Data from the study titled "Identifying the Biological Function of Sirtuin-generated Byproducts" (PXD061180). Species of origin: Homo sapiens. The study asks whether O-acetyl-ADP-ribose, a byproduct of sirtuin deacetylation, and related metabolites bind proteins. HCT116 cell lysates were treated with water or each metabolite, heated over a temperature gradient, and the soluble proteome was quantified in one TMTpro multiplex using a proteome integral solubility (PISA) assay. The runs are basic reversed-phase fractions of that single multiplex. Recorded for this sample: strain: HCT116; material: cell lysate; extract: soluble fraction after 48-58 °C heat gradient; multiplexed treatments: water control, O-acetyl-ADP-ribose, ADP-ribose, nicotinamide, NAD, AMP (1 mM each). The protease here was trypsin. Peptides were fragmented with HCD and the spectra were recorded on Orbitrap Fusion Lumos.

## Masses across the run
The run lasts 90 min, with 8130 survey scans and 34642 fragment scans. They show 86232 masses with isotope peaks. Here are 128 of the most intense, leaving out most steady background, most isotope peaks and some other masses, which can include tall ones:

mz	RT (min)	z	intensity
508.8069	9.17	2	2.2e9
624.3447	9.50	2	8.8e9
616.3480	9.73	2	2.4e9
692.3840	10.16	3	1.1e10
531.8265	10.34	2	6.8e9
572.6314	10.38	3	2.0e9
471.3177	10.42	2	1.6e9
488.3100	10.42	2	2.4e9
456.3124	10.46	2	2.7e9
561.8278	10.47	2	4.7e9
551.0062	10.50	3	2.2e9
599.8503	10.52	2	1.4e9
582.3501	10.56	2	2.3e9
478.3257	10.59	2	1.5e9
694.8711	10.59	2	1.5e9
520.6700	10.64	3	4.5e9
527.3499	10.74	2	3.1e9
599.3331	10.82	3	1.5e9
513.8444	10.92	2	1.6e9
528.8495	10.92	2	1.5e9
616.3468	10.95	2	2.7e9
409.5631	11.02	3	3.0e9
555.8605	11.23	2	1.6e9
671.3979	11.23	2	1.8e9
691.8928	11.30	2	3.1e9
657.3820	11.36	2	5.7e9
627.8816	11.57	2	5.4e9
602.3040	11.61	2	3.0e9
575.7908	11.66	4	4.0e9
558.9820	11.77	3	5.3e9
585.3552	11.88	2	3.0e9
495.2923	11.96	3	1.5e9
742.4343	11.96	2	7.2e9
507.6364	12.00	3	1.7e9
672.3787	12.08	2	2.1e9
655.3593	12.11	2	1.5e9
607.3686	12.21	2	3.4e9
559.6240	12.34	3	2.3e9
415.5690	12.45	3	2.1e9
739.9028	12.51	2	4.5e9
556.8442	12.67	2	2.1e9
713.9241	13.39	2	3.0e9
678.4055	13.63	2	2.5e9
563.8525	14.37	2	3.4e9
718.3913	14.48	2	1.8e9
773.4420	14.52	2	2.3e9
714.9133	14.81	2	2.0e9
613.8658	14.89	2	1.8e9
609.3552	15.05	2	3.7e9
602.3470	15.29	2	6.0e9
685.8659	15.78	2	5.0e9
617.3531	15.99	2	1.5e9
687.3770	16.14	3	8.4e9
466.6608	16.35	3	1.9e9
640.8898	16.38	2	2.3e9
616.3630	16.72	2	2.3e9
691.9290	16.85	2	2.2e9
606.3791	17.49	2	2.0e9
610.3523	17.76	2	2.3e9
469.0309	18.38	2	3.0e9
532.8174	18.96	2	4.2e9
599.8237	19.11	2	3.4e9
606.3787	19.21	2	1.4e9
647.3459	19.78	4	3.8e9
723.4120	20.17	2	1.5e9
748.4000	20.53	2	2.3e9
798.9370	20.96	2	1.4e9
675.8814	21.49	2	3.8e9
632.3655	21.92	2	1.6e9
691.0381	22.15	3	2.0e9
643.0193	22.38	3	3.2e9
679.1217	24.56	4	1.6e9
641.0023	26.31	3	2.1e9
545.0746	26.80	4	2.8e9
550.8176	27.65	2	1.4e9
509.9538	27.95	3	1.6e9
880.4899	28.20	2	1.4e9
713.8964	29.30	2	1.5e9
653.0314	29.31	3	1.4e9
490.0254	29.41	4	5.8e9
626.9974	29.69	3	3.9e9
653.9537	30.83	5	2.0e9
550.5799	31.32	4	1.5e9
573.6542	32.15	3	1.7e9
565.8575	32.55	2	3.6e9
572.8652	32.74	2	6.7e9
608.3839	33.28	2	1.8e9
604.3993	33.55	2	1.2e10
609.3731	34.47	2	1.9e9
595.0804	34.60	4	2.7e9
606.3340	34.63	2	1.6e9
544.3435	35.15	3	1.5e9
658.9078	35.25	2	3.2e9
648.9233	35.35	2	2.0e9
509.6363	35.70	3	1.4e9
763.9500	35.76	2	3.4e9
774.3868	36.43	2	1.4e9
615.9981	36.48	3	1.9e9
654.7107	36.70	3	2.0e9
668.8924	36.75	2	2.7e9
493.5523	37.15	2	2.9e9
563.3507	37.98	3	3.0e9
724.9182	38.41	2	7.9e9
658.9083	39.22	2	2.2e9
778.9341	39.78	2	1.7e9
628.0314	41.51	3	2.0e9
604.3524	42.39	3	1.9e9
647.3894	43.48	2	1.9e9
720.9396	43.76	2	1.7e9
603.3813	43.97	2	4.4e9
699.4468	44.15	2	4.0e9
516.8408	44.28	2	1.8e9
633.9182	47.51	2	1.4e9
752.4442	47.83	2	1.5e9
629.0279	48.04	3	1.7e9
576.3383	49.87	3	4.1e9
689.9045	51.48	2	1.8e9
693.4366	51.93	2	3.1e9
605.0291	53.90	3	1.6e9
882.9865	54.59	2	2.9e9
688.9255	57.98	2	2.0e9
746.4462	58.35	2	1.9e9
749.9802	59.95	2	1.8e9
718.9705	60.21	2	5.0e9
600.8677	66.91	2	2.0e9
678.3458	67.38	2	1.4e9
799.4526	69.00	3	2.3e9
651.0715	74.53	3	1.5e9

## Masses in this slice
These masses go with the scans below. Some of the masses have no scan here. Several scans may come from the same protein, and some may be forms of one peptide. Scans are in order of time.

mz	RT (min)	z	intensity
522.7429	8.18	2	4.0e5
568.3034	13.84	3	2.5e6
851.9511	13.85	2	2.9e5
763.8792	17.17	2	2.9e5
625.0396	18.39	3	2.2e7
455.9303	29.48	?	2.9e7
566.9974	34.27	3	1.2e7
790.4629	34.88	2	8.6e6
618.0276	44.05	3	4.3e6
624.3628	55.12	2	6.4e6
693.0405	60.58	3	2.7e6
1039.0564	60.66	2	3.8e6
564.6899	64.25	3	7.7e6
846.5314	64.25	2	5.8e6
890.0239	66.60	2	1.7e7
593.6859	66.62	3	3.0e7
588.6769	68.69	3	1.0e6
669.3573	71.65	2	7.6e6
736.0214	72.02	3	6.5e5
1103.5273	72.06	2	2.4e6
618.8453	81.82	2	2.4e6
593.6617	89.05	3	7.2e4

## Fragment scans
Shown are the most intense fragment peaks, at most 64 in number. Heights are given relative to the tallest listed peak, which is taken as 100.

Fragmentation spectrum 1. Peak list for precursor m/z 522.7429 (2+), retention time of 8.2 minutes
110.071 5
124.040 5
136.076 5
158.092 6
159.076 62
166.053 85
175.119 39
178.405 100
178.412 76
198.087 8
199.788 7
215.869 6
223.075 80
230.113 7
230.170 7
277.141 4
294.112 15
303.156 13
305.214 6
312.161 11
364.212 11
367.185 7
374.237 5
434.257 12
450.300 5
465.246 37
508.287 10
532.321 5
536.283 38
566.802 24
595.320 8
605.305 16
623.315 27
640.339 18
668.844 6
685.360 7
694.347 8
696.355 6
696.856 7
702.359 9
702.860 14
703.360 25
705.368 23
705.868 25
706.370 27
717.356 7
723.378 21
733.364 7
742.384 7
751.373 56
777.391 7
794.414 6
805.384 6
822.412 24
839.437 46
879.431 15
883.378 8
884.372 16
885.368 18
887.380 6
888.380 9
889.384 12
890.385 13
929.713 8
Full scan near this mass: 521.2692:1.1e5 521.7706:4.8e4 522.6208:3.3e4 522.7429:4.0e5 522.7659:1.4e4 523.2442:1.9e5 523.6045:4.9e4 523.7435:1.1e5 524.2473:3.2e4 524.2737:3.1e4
Possible sequences: {"(tmtpro)-C(cam)ASQAGM(ox)": 0.99}
From: Calponin-3 (CNN3, Q15417)
Annotated peaks: 166.053 -> y1+, 223.075 -> y2+, 159.076 -> y2-CH4SO+, 751.373 -> b4+, 536.283 -> b2+, 465.246 -> b1+, 623.315 -> b3+, 822.412 -> b5+, 723.378 -> a4+, 605.305 -> b3-H2O+, 879.431 -> b6+, 294.112 -> y3+, 508.287 -> a2+, 595.320 -> a3+, 733.364 -> b4-H2O+, 230.113 -> y3-CH4SO+, 305.214 -> intact tag, 805.384 -> b5-NH3+, 794.414 -> a5+

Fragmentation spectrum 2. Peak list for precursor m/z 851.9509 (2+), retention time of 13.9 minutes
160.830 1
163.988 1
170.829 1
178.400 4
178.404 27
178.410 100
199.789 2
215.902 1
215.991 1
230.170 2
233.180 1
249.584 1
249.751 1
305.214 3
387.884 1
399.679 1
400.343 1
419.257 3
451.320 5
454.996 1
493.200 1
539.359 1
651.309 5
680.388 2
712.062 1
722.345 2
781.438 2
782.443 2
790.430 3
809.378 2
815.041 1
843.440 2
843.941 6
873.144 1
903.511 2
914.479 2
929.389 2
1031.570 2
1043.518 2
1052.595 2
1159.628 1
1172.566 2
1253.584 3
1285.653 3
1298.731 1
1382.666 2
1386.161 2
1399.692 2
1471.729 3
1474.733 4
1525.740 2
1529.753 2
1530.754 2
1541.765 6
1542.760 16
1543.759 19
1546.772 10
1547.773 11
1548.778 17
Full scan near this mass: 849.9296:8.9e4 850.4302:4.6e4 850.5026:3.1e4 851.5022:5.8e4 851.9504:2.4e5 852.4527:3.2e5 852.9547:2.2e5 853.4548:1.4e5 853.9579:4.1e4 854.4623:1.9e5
Possible sequences: {"(tmtpro)-C(cam)ADASITNDK(tmtpro)": 0.90}
From: Endogenous retroviral envelope protein HEMO (ERVMER34-1, Q9H9K5)
Annotated peaks: 451.320 -> y1+, 651.309 -> b3+, 305.214 -> intact tag, 680.388 -> y3+, 1052.595 -> y7+, 722.345 -> b4+, 781.438 -> y4+, 843.440 -> precursor-NH3++, 809.378 -> b5+

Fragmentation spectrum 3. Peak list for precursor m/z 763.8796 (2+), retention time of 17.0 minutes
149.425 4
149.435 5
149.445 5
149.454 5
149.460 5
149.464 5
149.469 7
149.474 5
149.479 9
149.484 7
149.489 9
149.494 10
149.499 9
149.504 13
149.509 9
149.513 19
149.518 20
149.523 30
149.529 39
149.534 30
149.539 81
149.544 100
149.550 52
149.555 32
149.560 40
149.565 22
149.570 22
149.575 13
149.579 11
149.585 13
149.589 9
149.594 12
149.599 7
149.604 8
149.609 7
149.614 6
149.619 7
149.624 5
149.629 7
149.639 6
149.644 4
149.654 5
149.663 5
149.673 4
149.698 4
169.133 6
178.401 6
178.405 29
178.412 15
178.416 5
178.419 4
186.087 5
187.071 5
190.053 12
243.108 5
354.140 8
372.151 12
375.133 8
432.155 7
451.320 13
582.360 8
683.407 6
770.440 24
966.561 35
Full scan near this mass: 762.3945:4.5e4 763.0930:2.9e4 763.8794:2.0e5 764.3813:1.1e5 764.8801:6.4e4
Possible sequences: {"(ac)-M(ox)QGGEPVSTMK(tmtpro)": 0.90}
From: Oxysterol-binding protein-related protein 11 (OSBPL11, Q9BXB4)
Annotated peaks: 966.561 -> y6+, 770.440 -> y4+, 451.320 -> y1+, 190.053 -> b1+, 582.360 -> y2+, 375.133 -> b3+, 432.155 -> b4+, 683.407 -> y3+

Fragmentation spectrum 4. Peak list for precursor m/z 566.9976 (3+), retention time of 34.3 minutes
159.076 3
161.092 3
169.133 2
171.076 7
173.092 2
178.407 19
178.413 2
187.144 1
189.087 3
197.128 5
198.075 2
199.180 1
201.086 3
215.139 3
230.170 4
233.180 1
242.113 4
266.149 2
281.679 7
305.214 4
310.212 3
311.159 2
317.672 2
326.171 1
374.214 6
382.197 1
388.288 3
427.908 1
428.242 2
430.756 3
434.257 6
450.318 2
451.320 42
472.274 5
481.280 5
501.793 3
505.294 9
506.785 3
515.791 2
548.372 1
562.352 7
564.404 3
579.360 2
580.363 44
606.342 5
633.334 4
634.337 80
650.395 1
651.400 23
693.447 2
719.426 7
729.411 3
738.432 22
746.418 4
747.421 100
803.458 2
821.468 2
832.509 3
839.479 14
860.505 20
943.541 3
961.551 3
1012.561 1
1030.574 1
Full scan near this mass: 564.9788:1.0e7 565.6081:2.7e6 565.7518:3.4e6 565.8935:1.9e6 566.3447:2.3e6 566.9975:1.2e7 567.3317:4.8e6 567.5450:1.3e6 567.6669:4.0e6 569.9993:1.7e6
Possible sequences: {"(tmtpro)-EAELLTSAEK(tmtpro)": 0.99}
From: Mitotic checkpoint serine/threonine-protein kinase BUB1 beta (BUB1B, O60566)
Annotated peaks: 747.421 -> b4+, 634.337 -> b3+, 580.363 -> y2+, 451.320 -> y1+, 651.400 -> y3+, 738.432 -> y4+, 860.505 -> b5+, 839.479 -> y5+, 505.294 -> b2+, 719.426 -> a4+, 171.076 -> internal TS-H2O, 562.352 -> y2-H2O+, 281.679 -> y2-H2O++, 434.257 -> b1+, 606.342 -> a3+, 197.128 -> internal LT-H2O, 305.214 -> intact tag, 943.541 -> b6-H2O+, 161.092 -> internal TS-CO, 201.086 -> internal AE, 159.076 -> internal SA, 215.139 -> internal LT, 189.087 -> internal TS, 729.411 -> b4-H2O+, 961.551 -> b6+, 832.509 -> a5+, 173.092 -> internal AE-CO, 821.468 -> y5-H2O+, 1030.574 -> b7-H2O+, 187.144 -> internal LT-CO

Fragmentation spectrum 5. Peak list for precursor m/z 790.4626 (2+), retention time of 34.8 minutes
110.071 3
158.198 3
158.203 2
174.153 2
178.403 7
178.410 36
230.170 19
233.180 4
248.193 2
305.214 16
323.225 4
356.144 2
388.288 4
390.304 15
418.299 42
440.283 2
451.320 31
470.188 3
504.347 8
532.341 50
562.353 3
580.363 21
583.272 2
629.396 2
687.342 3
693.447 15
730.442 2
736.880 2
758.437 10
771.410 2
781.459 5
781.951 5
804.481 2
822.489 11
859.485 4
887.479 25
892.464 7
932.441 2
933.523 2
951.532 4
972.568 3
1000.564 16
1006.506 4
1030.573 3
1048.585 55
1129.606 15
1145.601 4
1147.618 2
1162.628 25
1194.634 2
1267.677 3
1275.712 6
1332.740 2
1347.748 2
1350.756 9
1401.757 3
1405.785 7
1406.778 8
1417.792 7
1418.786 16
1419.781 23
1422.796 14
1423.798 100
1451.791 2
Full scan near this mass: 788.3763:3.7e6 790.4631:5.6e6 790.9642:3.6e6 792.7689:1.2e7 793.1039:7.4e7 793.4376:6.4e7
Possible sequences: {"(tmtpro)-GVAPEEIEK(tmtpro)": 0.70}
Annotated peaks: 1048.585 -> y6+, 532.341 -> b3+, 451.320 -> y1+, 887.479 -> b6+, 580.363 -> y2+, 1000.564 -> b7+, 305.214 -> intact tag, 1129.606 -> b8+, 693.447 -> y3+, 822.489 -> y4+, 758.437 -> b5+, 504.347 -> a3+, 781.951 -> precursor-NH3++, 781.459 -> precursor-H2O++, 951.532 -> y5+, 859.485 -> a6+, 1030.573 -> y6-H2O+, 562.353 -> y2-H2O+, 972.568 -> a7+, 356.144 -> internal PEE, 933.523 -> y5-H2O+, 730.442 -> a5+, 629.396 -> b4+, 804.481 -> y4-H2O+

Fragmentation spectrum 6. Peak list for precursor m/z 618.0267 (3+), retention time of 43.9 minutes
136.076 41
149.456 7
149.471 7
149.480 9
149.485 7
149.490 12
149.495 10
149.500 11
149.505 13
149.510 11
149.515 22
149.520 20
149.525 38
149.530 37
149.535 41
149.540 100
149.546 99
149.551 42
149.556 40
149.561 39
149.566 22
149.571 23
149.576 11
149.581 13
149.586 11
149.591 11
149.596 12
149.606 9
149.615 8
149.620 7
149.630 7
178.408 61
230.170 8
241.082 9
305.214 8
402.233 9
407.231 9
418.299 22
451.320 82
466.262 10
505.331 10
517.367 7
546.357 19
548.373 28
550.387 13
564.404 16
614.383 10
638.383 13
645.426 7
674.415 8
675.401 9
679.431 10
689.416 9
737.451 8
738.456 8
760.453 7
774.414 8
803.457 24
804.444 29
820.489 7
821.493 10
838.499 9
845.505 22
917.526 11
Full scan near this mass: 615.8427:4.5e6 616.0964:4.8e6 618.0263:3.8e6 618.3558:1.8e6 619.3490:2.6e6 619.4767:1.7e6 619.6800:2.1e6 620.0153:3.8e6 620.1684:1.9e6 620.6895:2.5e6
Possible sequences: {"(tmtpro)-LQQEVEEQLK(tmtpro)": 0.90}
From: HAUS augmin-like complex subunit 4 (HAUS4, Q9H6D7)
Annotated peaks: 451.320 -> y1+, 803.457 -> b4+, 418.299 -> b1+, 546.357 -> b2+, 564.404 -> y2+, 305.214 -> intact tag, 674.415 -> b3+

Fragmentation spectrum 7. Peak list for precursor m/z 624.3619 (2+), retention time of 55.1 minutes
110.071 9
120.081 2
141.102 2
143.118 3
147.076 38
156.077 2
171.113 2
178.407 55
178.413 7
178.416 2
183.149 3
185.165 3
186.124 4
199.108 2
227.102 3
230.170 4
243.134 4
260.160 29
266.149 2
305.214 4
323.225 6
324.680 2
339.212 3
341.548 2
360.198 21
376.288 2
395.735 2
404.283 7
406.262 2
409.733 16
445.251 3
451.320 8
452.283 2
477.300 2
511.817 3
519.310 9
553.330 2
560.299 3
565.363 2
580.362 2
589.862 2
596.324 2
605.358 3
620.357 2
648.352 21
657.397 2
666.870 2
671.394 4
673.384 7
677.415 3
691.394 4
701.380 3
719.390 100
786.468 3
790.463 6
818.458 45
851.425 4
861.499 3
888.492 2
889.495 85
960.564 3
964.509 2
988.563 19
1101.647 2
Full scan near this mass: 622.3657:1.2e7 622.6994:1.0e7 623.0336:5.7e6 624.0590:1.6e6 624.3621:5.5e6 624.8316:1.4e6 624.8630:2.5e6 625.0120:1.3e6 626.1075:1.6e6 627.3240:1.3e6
Possible sequences: {"(tmtpro)-VDEAVAVLQ": 0.99}
From: Polyadenylate-binding protein 1 (PABPC1, P11940) (or a close relative)
Annotated peaks: 719.390 -> b4+, 889.495 -> b6+, 818.458 -> b5+, 147.076 -> y1+, 260.160 -> y2+, 648.352 -> b3+, 988.563 -> b7+, 519.310 -> b2+, 404.283 -> b1+, 790.463 -> a5+, 243.134 -> y2-NH3+, 305.214 -> intact tag, 691.394 -> a4+, 701.380 -> b4-H2O+, 861.499 -> a6+, 960.564 -> a7+, 143.118 -> internal AV-CO, 171.113 -> internal AV, 1101.647 -> b8+, 376.288 -> a1+, 620.357 -> a3+

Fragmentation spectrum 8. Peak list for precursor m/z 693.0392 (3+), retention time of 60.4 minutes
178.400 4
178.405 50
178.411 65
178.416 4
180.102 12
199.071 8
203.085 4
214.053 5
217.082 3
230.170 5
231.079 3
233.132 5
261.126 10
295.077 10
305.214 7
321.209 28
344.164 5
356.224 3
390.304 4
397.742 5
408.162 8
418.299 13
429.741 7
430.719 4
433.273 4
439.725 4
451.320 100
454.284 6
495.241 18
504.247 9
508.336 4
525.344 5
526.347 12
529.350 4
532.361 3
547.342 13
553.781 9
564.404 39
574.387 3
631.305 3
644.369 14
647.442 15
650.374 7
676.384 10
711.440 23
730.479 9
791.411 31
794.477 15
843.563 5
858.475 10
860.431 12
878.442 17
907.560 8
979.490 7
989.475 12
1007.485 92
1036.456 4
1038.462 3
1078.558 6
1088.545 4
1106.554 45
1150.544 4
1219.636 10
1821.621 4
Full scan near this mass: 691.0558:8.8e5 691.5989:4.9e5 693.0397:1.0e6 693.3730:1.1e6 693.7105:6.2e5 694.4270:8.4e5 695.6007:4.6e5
Possible sequences: {"(tmtpro)-IEEDSEVLM(ox)M(ox)IK(tmtpro)": 0.99}
From: Protein CutA (CUTA, O60888)
Annotated peaks: 451.320 -> y1+, 1007.485 -> b6+, 1106.554 -> b7+, 564.404 -> y2+, 791.411 -> b4+, 711.440 -> y3+, 878.442 -> b5+, 794.477 -> y4-CH4SO+, 647.442 -> y3-CH4SO+, 418.299 -> b1+, 547.342 -> b2+, 860.431 -> b5-H2O+, 989.475 -> b6-H2O+, 261.126 -> internal LM(ox), 295.077 -> internal M(ox)M(ox), 1219.636 -> b8+, 858.475 -> y4+, 676.384 -> b3+, 907.560 -> y5-CH4SO+, 199.071 -> internal SE-H2O, 408.162 -> internal LM(ox)M(ox), 429.741 -> y4++, 979.490 -> a6+, 305.214 -> intact tag, 1078.558 -> a7+, 233.132 -> internal LM(ox)-CO, 397.742 -> y4-CH4SO++, 390.304 -> a1+, 1088.545 -> b7-H2O+, 356.224 -> y3++, 217.082 -> internal SE

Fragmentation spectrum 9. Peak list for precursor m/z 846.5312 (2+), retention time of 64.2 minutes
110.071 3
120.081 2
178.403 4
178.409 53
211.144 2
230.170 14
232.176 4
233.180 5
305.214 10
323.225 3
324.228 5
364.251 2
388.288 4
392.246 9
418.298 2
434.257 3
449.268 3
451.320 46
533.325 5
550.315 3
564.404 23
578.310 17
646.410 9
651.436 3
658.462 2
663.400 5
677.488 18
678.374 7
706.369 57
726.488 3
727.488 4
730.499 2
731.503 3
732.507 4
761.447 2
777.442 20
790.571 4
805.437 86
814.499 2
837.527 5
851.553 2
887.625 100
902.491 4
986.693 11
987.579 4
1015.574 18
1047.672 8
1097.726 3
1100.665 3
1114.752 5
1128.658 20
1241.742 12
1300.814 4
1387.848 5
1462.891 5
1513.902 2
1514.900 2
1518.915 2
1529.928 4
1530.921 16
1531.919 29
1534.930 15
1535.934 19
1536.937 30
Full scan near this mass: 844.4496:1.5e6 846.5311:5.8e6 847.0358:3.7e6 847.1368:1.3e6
Possible sequences: {"(tmtpro)-SGEQVPLLLK(tmtpro)": 0.99}
From: Vacuolar protein sorting-associated protein 16 homolog (VPS16, Q9H269)
Annotated peaks: 887.625 -> y5+, 805.437 -> b5+, 706.369 -> b4+, 451.320 -> y1+, 564.404 -> y2+, 777.442 -> a5+, 1128.658 -> b8+, 1015.574 -> b7+, 677.488 -> y3+, 578.310 -> b3+, 1241.742 -> b9+, 986.693 -> y6+, 305.214 -> intact tag, 392.246 -> b1+, 678.374 -> a4+, 324.228 -> internal PLL, 1114.752 -> y7+, 837.527 -> precursor-H2O++, 987.579 -> a7+, 1300.814 -> y9+, 790.571 -> y4+, 902.491 -> b6+, 1100.665 -> a8+, 550.315 -> a3+, 449.268 -> b2+, 1097.726 -> y7-NH3+, 211.144 -> internal PL, 364.251 -> a1+

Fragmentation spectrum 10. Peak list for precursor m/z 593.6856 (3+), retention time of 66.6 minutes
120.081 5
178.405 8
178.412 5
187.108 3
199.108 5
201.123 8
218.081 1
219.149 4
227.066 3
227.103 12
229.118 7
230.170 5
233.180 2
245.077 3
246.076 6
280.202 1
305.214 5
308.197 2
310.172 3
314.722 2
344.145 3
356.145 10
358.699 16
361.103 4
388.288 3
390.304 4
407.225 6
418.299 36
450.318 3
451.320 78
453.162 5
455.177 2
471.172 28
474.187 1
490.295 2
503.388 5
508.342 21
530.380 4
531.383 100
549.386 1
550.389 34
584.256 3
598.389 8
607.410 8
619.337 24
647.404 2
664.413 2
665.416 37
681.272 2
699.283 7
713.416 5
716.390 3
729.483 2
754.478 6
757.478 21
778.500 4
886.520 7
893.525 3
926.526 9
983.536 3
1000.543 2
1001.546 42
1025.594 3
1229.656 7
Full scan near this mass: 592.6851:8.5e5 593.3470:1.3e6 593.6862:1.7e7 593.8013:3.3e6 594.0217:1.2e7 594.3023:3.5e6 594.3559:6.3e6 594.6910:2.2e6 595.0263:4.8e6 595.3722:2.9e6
Possible sequences: {"(tmtpro)-LLPEEDLDVK(tmtpro)": 0.99}
From: Mitotic checkpoint serine/threonine-protein kinase BUB1 beta (BUB1B, O60566)
Annotated peaks: 531.383 -> b2+, 451.320 -> y1+, 1001.546 -> b6+, 665.416 -> y3+, 418.299 -> b1+, 550.389 -> y2+, 471.172 -> internal PEED, 757.478 -> b4+, 227.103 -> internal PE, 356.145 -> internal PEE, 201.123 -> internal DL-CO, 1229.656 -> b8+, 886.520 -> b5+, 699.283 -> internal PEEDLD, 229.118 -> internal DL, 305.214 -> intact tag, 503.388 -> a2+, 199.108 -> internal PE-CO, 390.304 -> a1+, 778.500 -> y4+, 584.256 -> internal PEEDL, 344.145 -> internal DLD, 227.066 -> internal ED-H2O, 893.525 -> y5+, 245.077 -> internal ED, 983.536 -> b6-H2O+, 647.404 -> y3-H2O+, 729.483 -> a4+

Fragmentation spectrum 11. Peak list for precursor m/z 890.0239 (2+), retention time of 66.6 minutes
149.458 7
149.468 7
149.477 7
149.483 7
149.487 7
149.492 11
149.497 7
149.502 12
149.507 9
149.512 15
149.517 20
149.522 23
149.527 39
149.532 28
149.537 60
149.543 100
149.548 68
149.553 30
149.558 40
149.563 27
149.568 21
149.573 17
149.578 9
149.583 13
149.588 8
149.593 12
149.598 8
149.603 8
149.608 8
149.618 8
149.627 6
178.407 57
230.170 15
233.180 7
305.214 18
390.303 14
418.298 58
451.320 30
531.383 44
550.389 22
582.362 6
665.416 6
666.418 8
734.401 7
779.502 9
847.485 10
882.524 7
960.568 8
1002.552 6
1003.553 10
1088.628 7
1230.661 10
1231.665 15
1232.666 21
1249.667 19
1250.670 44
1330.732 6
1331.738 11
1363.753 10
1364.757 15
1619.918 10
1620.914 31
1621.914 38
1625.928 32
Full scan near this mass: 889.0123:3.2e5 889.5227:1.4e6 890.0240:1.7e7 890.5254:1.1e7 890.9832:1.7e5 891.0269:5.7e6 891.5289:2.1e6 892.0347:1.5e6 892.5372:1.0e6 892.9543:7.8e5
The same neutral mass as scan 10, at another charge and at about the same time. Recurring here: scan 10's b1+, b2+, y1+, y2+ and y3+.
Possible sequences: {"(tmtpro)-LLPEEDLDVK(tmtpro)": 0.90}
From: Mitotic checkpoint serine/threonine-protein kinase BUB1 beta (BUB1B, O60566)
Annotated peaks: 418.298 -> b1+, 531.383 -> b2+, 451.320 -> y1+, 550.389 -> y2+, 1232.666 -> y8-H2O+ iso2, 305.214 -> intact tag, 1231.665 -> y8-H2O+ iso1, 390.303 -> a1+, 1230.661 -> y8-H2O+, 665.416 -> y3+

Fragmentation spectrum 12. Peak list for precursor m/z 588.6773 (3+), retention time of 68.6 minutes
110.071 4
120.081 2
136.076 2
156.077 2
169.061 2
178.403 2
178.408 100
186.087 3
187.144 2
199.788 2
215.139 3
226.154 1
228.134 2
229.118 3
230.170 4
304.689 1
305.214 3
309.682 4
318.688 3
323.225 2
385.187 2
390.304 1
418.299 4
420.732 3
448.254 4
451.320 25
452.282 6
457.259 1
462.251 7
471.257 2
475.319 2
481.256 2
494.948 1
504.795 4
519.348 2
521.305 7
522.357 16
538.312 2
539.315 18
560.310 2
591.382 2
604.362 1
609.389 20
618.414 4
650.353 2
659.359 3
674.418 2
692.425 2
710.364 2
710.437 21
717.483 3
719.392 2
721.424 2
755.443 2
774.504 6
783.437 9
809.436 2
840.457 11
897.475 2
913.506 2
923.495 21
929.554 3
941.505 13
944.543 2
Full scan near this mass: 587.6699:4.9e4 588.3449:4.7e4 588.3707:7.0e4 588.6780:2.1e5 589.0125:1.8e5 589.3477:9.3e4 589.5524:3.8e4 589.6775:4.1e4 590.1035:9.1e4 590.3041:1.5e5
Possible sequences: {"(tmtpro)-FSPFGTITSAK(tmtpro)": 0.99}
From: Polyadenylate-binding protein 1 (PABPC1, P11940) (or a close relative)
Annotated peaks: 451.320 -> y1+, 710.437 -> y4+, 923.495 -> b6-H2O+, 609.389 -> y3+, 539.315 -> b2+, 522.357 -> y2+, 941.505 -> b6+, 840.457 -> b5+, 783.437 -> b4+, 521.305 -> b2-H2O+, 452.282 -> b1+, 215.139 -> internal TI, 305.214 -> intact tag, 120.081 -> Imm-F, 692.425 -> y4-H2O+, 591.382 -> y3-H2O+, 187.144 -> internal TI-CO, 755.443 -> a4+, 913.506 -> a6+

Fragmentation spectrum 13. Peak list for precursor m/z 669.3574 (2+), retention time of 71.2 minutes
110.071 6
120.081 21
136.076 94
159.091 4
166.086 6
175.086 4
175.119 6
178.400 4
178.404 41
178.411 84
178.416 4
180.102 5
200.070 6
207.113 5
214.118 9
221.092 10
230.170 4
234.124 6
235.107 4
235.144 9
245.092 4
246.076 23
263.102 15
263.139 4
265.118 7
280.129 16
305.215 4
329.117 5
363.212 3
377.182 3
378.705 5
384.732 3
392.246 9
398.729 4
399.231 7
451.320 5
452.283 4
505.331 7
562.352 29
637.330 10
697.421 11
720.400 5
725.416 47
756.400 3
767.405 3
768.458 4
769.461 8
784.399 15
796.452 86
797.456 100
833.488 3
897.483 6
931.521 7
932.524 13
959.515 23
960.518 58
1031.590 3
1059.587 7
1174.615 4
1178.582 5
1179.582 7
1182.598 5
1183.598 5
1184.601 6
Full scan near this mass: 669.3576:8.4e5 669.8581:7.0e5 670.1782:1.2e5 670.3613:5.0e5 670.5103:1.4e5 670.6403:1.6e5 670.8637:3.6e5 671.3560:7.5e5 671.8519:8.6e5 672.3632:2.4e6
Possible sequences: {"(tmtpro)-SLGYAYVNF": 0.99}
From: Polyadenylate-binding protein 1 (PABPC1, P11940) (or a close relative)
Annotated peaks: 136.076 -> Imm-Y, 796.452 -> b5+, 725.416 -> b4+, 562.352 -> b3+, 959.515 -> b6+, 120.081 -> Imm-F, 280.129 -> y2+, 263.102 -> y2-NH3+, 697.421 -> a4+, 392.246 -> b1+, 931.521 -> a6+, 505.331 -> b2+, 166.086 -> y1+, 768.458 -> a5+, 305.215 -> intact tag, 377.182 -> internal YVN

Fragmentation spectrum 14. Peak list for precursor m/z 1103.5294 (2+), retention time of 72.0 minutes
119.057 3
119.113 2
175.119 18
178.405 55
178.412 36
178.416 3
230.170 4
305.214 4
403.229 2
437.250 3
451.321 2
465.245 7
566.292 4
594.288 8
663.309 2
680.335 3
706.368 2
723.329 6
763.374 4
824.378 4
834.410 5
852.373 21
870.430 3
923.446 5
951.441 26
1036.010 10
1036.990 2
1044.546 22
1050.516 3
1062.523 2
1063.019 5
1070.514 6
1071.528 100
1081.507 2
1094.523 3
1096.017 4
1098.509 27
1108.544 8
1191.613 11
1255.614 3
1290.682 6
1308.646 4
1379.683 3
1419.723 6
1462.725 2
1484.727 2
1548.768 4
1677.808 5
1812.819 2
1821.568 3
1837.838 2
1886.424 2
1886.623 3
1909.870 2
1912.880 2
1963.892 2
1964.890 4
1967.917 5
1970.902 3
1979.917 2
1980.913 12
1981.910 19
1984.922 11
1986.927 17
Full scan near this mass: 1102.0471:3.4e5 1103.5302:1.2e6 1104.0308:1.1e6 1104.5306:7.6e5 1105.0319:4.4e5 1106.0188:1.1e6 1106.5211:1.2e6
Possible sequences: {"(tmtpro)-C(cam)EEEVFPLAM(ox)NYLDR": 0.99}
From: G1/S-specific cyclin-D1 (CCND1, P24385) (or a close relative)
Annotated peaks: 1071.528 -> precursor-CH4SO++, 1098.509 -> b6+, 951.441 -> b5+, 1044.546 -> y9-CH4SO+, 852.373 -> b4+, 175.119 -> y1+, 1191.613 -> y10-CH4SO+, 1108.544 -> y9+, 594.288 -> b2+, 465.245 -> b1+, 723.329 -> b3+, 1290.682 -> y11-CH4SO+, 1070.514 -> a6+, 1419.723 -> y12-CH4SO+, 923.446 -> a5+, 1677.808 -> y14-CH4SO+, 834.410 -> y7-CH4SO+, 305.214 -> intact tag, 824.378 -> a4+, 566.292 -> y4+, 1548.768 -> y13-CH4SO+, 1308.646 -> b8+, 763.374 -> y6-CH4SO+, 1255.614 -> y10+, 1094.523 -> precursor-H2O++, 680.335 -> y5+, 1379.683 -> b9+, 437.250 -> a1+, 1462.725 -> b10-CH4SO+, 663.309 -> y5-NH3+, 403.229 -> y3+

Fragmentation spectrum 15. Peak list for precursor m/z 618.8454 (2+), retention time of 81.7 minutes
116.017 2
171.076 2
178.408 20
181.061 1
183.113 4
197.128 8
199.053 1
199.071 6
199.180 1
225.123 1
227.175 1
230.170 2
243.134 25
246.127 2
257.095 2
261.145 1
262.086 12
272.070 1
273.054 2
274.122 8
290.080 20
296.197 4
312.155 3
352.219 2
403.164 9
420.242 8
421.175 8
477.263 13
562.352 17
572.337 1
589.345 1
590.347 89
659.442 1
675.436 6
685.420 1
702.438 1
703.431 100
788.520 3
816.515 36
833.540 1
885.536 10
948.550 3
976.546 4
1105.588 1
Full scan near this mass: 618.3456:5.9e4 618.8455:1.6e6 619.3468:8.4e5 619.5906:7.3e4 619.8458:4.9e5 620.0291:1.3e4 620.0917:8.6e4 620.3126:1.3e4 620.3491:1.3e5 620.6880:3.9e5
Possible sequences: {"(tmtpro)-DGIILC(cam)EL": 0.99}
From: Calponin-3 (CNN3, Q15417)
Annotated peaks: 703.431 -> b4+, 590.347 -> b3+, 816.515 -> b5+, 243.134 -> y2-H2O+, 290.080 -> internal C(cam)E, 562.352 -> a3+, 477.263 -> b2+, 262.086 -> internal C(cam)E-CO, 403.164 -> y3-H2O+, 421.175 -> y3+, 274.122 -> internal LC(cam), 420.242 -> b1+, 675.436 -> a4+, 976.546 -> b6+, 948.550 -> a6+, 788.520 -> a5+, 246.127 -> internal LC(cam)-CO, 272.070 -> internal C(cam)E-H2O, 261.145 -> y2+, 685.420 -> b4-H2O+, 1105.588 -> b7+, 227.175 -> internal II, 572.337 -> b3-H2O+, 199.180 -> internal II-CO

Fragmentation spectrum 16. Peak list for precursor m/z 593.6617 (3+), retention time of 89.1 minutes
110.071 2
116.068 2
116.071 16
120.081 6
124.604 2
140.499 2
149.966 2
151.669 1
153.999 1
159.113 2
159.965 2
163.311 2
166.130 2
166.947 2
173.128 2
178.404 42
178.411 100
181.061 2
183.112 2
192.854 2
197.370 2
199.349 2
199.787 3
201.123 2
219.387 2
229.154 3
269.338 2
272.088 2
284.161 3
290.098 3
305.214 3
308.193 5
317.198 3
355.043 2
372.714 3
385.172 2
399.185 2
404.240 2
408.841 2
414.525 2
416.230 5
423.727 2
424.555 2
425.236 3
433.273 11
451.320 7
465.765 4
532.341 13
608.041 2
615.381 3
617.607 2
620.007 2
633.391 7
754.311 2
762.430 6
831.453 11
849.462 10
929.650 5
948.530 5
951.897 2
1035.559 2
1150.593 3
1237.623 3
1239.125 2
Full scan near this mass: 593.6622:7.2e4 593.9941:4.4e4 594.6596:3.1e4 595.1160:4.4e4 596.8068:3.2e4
Possible sequences: {"(tmtpro)-QVTESVSDSITVLP": 0.99}
From: Protein CutA (CUTA, O60888)
Annotated peaks: 116.071 -> y1+, 532.341 -> b2+, 831.453 -> y8+, 433.273 -> b1+, 849.462 -> b5+, 633.391 -> b3+, 762.430 -> b4+, 948.530 -> b6+, 1150.593 -> b8+, 229.154 -> y2+, 290.098 -> internal SDS, 615.381 -> b3-H2O+, 1237.623 -> b9+, 305.214 -> intact tag, 1035.559 -> b7+, 272.088 -> internal SDS-H2O

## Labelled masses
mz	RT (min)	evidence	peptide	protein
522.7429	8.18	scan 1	(tmtpro)-C(cam)ASQAGM(ox)	CNN3
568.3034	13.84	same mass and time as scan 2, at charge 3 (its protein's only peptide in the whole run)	(tmtpro)-C(cam)ADASITNDK(tmtpro)	ERVMER34-1 (rests on one peptide)
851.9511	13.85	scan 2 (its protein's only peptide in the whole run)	(tmtpro)-C(cam)ADASITNDK(tmtpro)	ERVMER34-1 (rests on one peptide)
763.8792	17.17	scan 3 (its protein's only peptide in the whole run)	(ac)-M(ox)QGGEPVSTMK(tmtpro)	OSBPL11 (rests on one peptide)
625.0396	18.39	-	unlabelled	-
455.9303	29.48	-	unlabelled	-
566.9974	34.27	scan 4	(tmtpro)-EAELLTSAEK(tmtpro)	BUB1B
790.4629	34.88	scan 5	(tmtpro)-GVAPEEIEK(tmtpro) (uncertain)	-
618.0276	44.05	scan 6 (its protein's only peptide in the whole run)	(tmtpro)-LQQEVEEQLK(tmtpro)	HAUS4 (rests on one peptide)
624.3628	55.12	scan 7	(tmtpro)-VDEAVAVLQ	PABPC1 (or a close relative)
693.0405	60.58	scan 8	(tmtpro)-IEEDSEVLM(ox)M(ox)IK(tmtpro)	CUTA
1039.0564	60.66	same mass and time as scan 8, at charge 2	(tmtpro)-IEEDSEVLM(ox)M(ox)IK(tmtpro)	CUTA
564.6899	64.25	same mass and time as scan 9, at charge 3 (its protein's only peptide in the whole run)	(tmtpro)-SGEQVPLLLK(tmtpro)	VPS16 (rests on one peptide)
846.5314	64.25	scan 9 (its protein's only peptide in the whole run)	(tmtpro)-SGEQVPLLLK(tmtpro)	VPS16 (rests on one peptide)
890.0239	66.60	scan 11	(tmtpro)-LLPEEDLDVK(tmtpro)	BUB1B
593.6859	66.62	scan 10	(tmtpro)-LLPEEDLDVK(tmtpro)	BUB1B
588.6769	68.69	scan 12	(tmtpro)-FSPFGTITSAK(tmtpro)	PABPC1 (or a close relative)
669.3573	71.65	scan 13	(tmtpro)-SLGYAYVNF	PABPC1 (or a close relative)
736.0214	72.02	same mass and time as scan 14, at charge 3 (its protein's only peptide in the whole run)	(tmtpro)-C(cam)EEEVFPLAM(ox)NYLDR	CCND1 (or a close relative) (rests on one peptide)
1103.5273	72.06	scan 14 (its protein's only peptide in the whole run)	(tmtpro)-C(cam)EEEVFPLAM(ox)NYLDR	CCND1 (or a close relative) (rests on one peptide)
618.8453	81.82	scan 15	(tmtpro)-DGIILC(cam)EL	CNN3
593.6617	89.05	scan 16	(tmtpro)-QVTESVSDSITVLP	CUTA

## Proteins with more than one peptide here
- Scans 1 and 15: 2 peptides of Calponin-3 (CNN3, Q15417). These scans cover residues 54-61 and 173-179 of its 329 residues.
- Scans 4, 10 and 11: 2 peptides of Mitotic checkpoint serine/threonine-protein kinase BUB1 beta (BUB1B, O60566). These scans cover residues 429-438 and 638-647 of its 1050 residues.
- Scans 7, 12 and 13: 3 peptides of Polyadenylate-binding protein 1 (PABPC1, P11940). These scans cover residues 51-59, 314-324 and 607-615 of its 636 residues. Each could also come from a close relative.
- Scans 8 and 16: 2 peptides of Protein CutA (CUTA, O60888). These scans cover residues 113-124 and 166-179 of its 179 residues.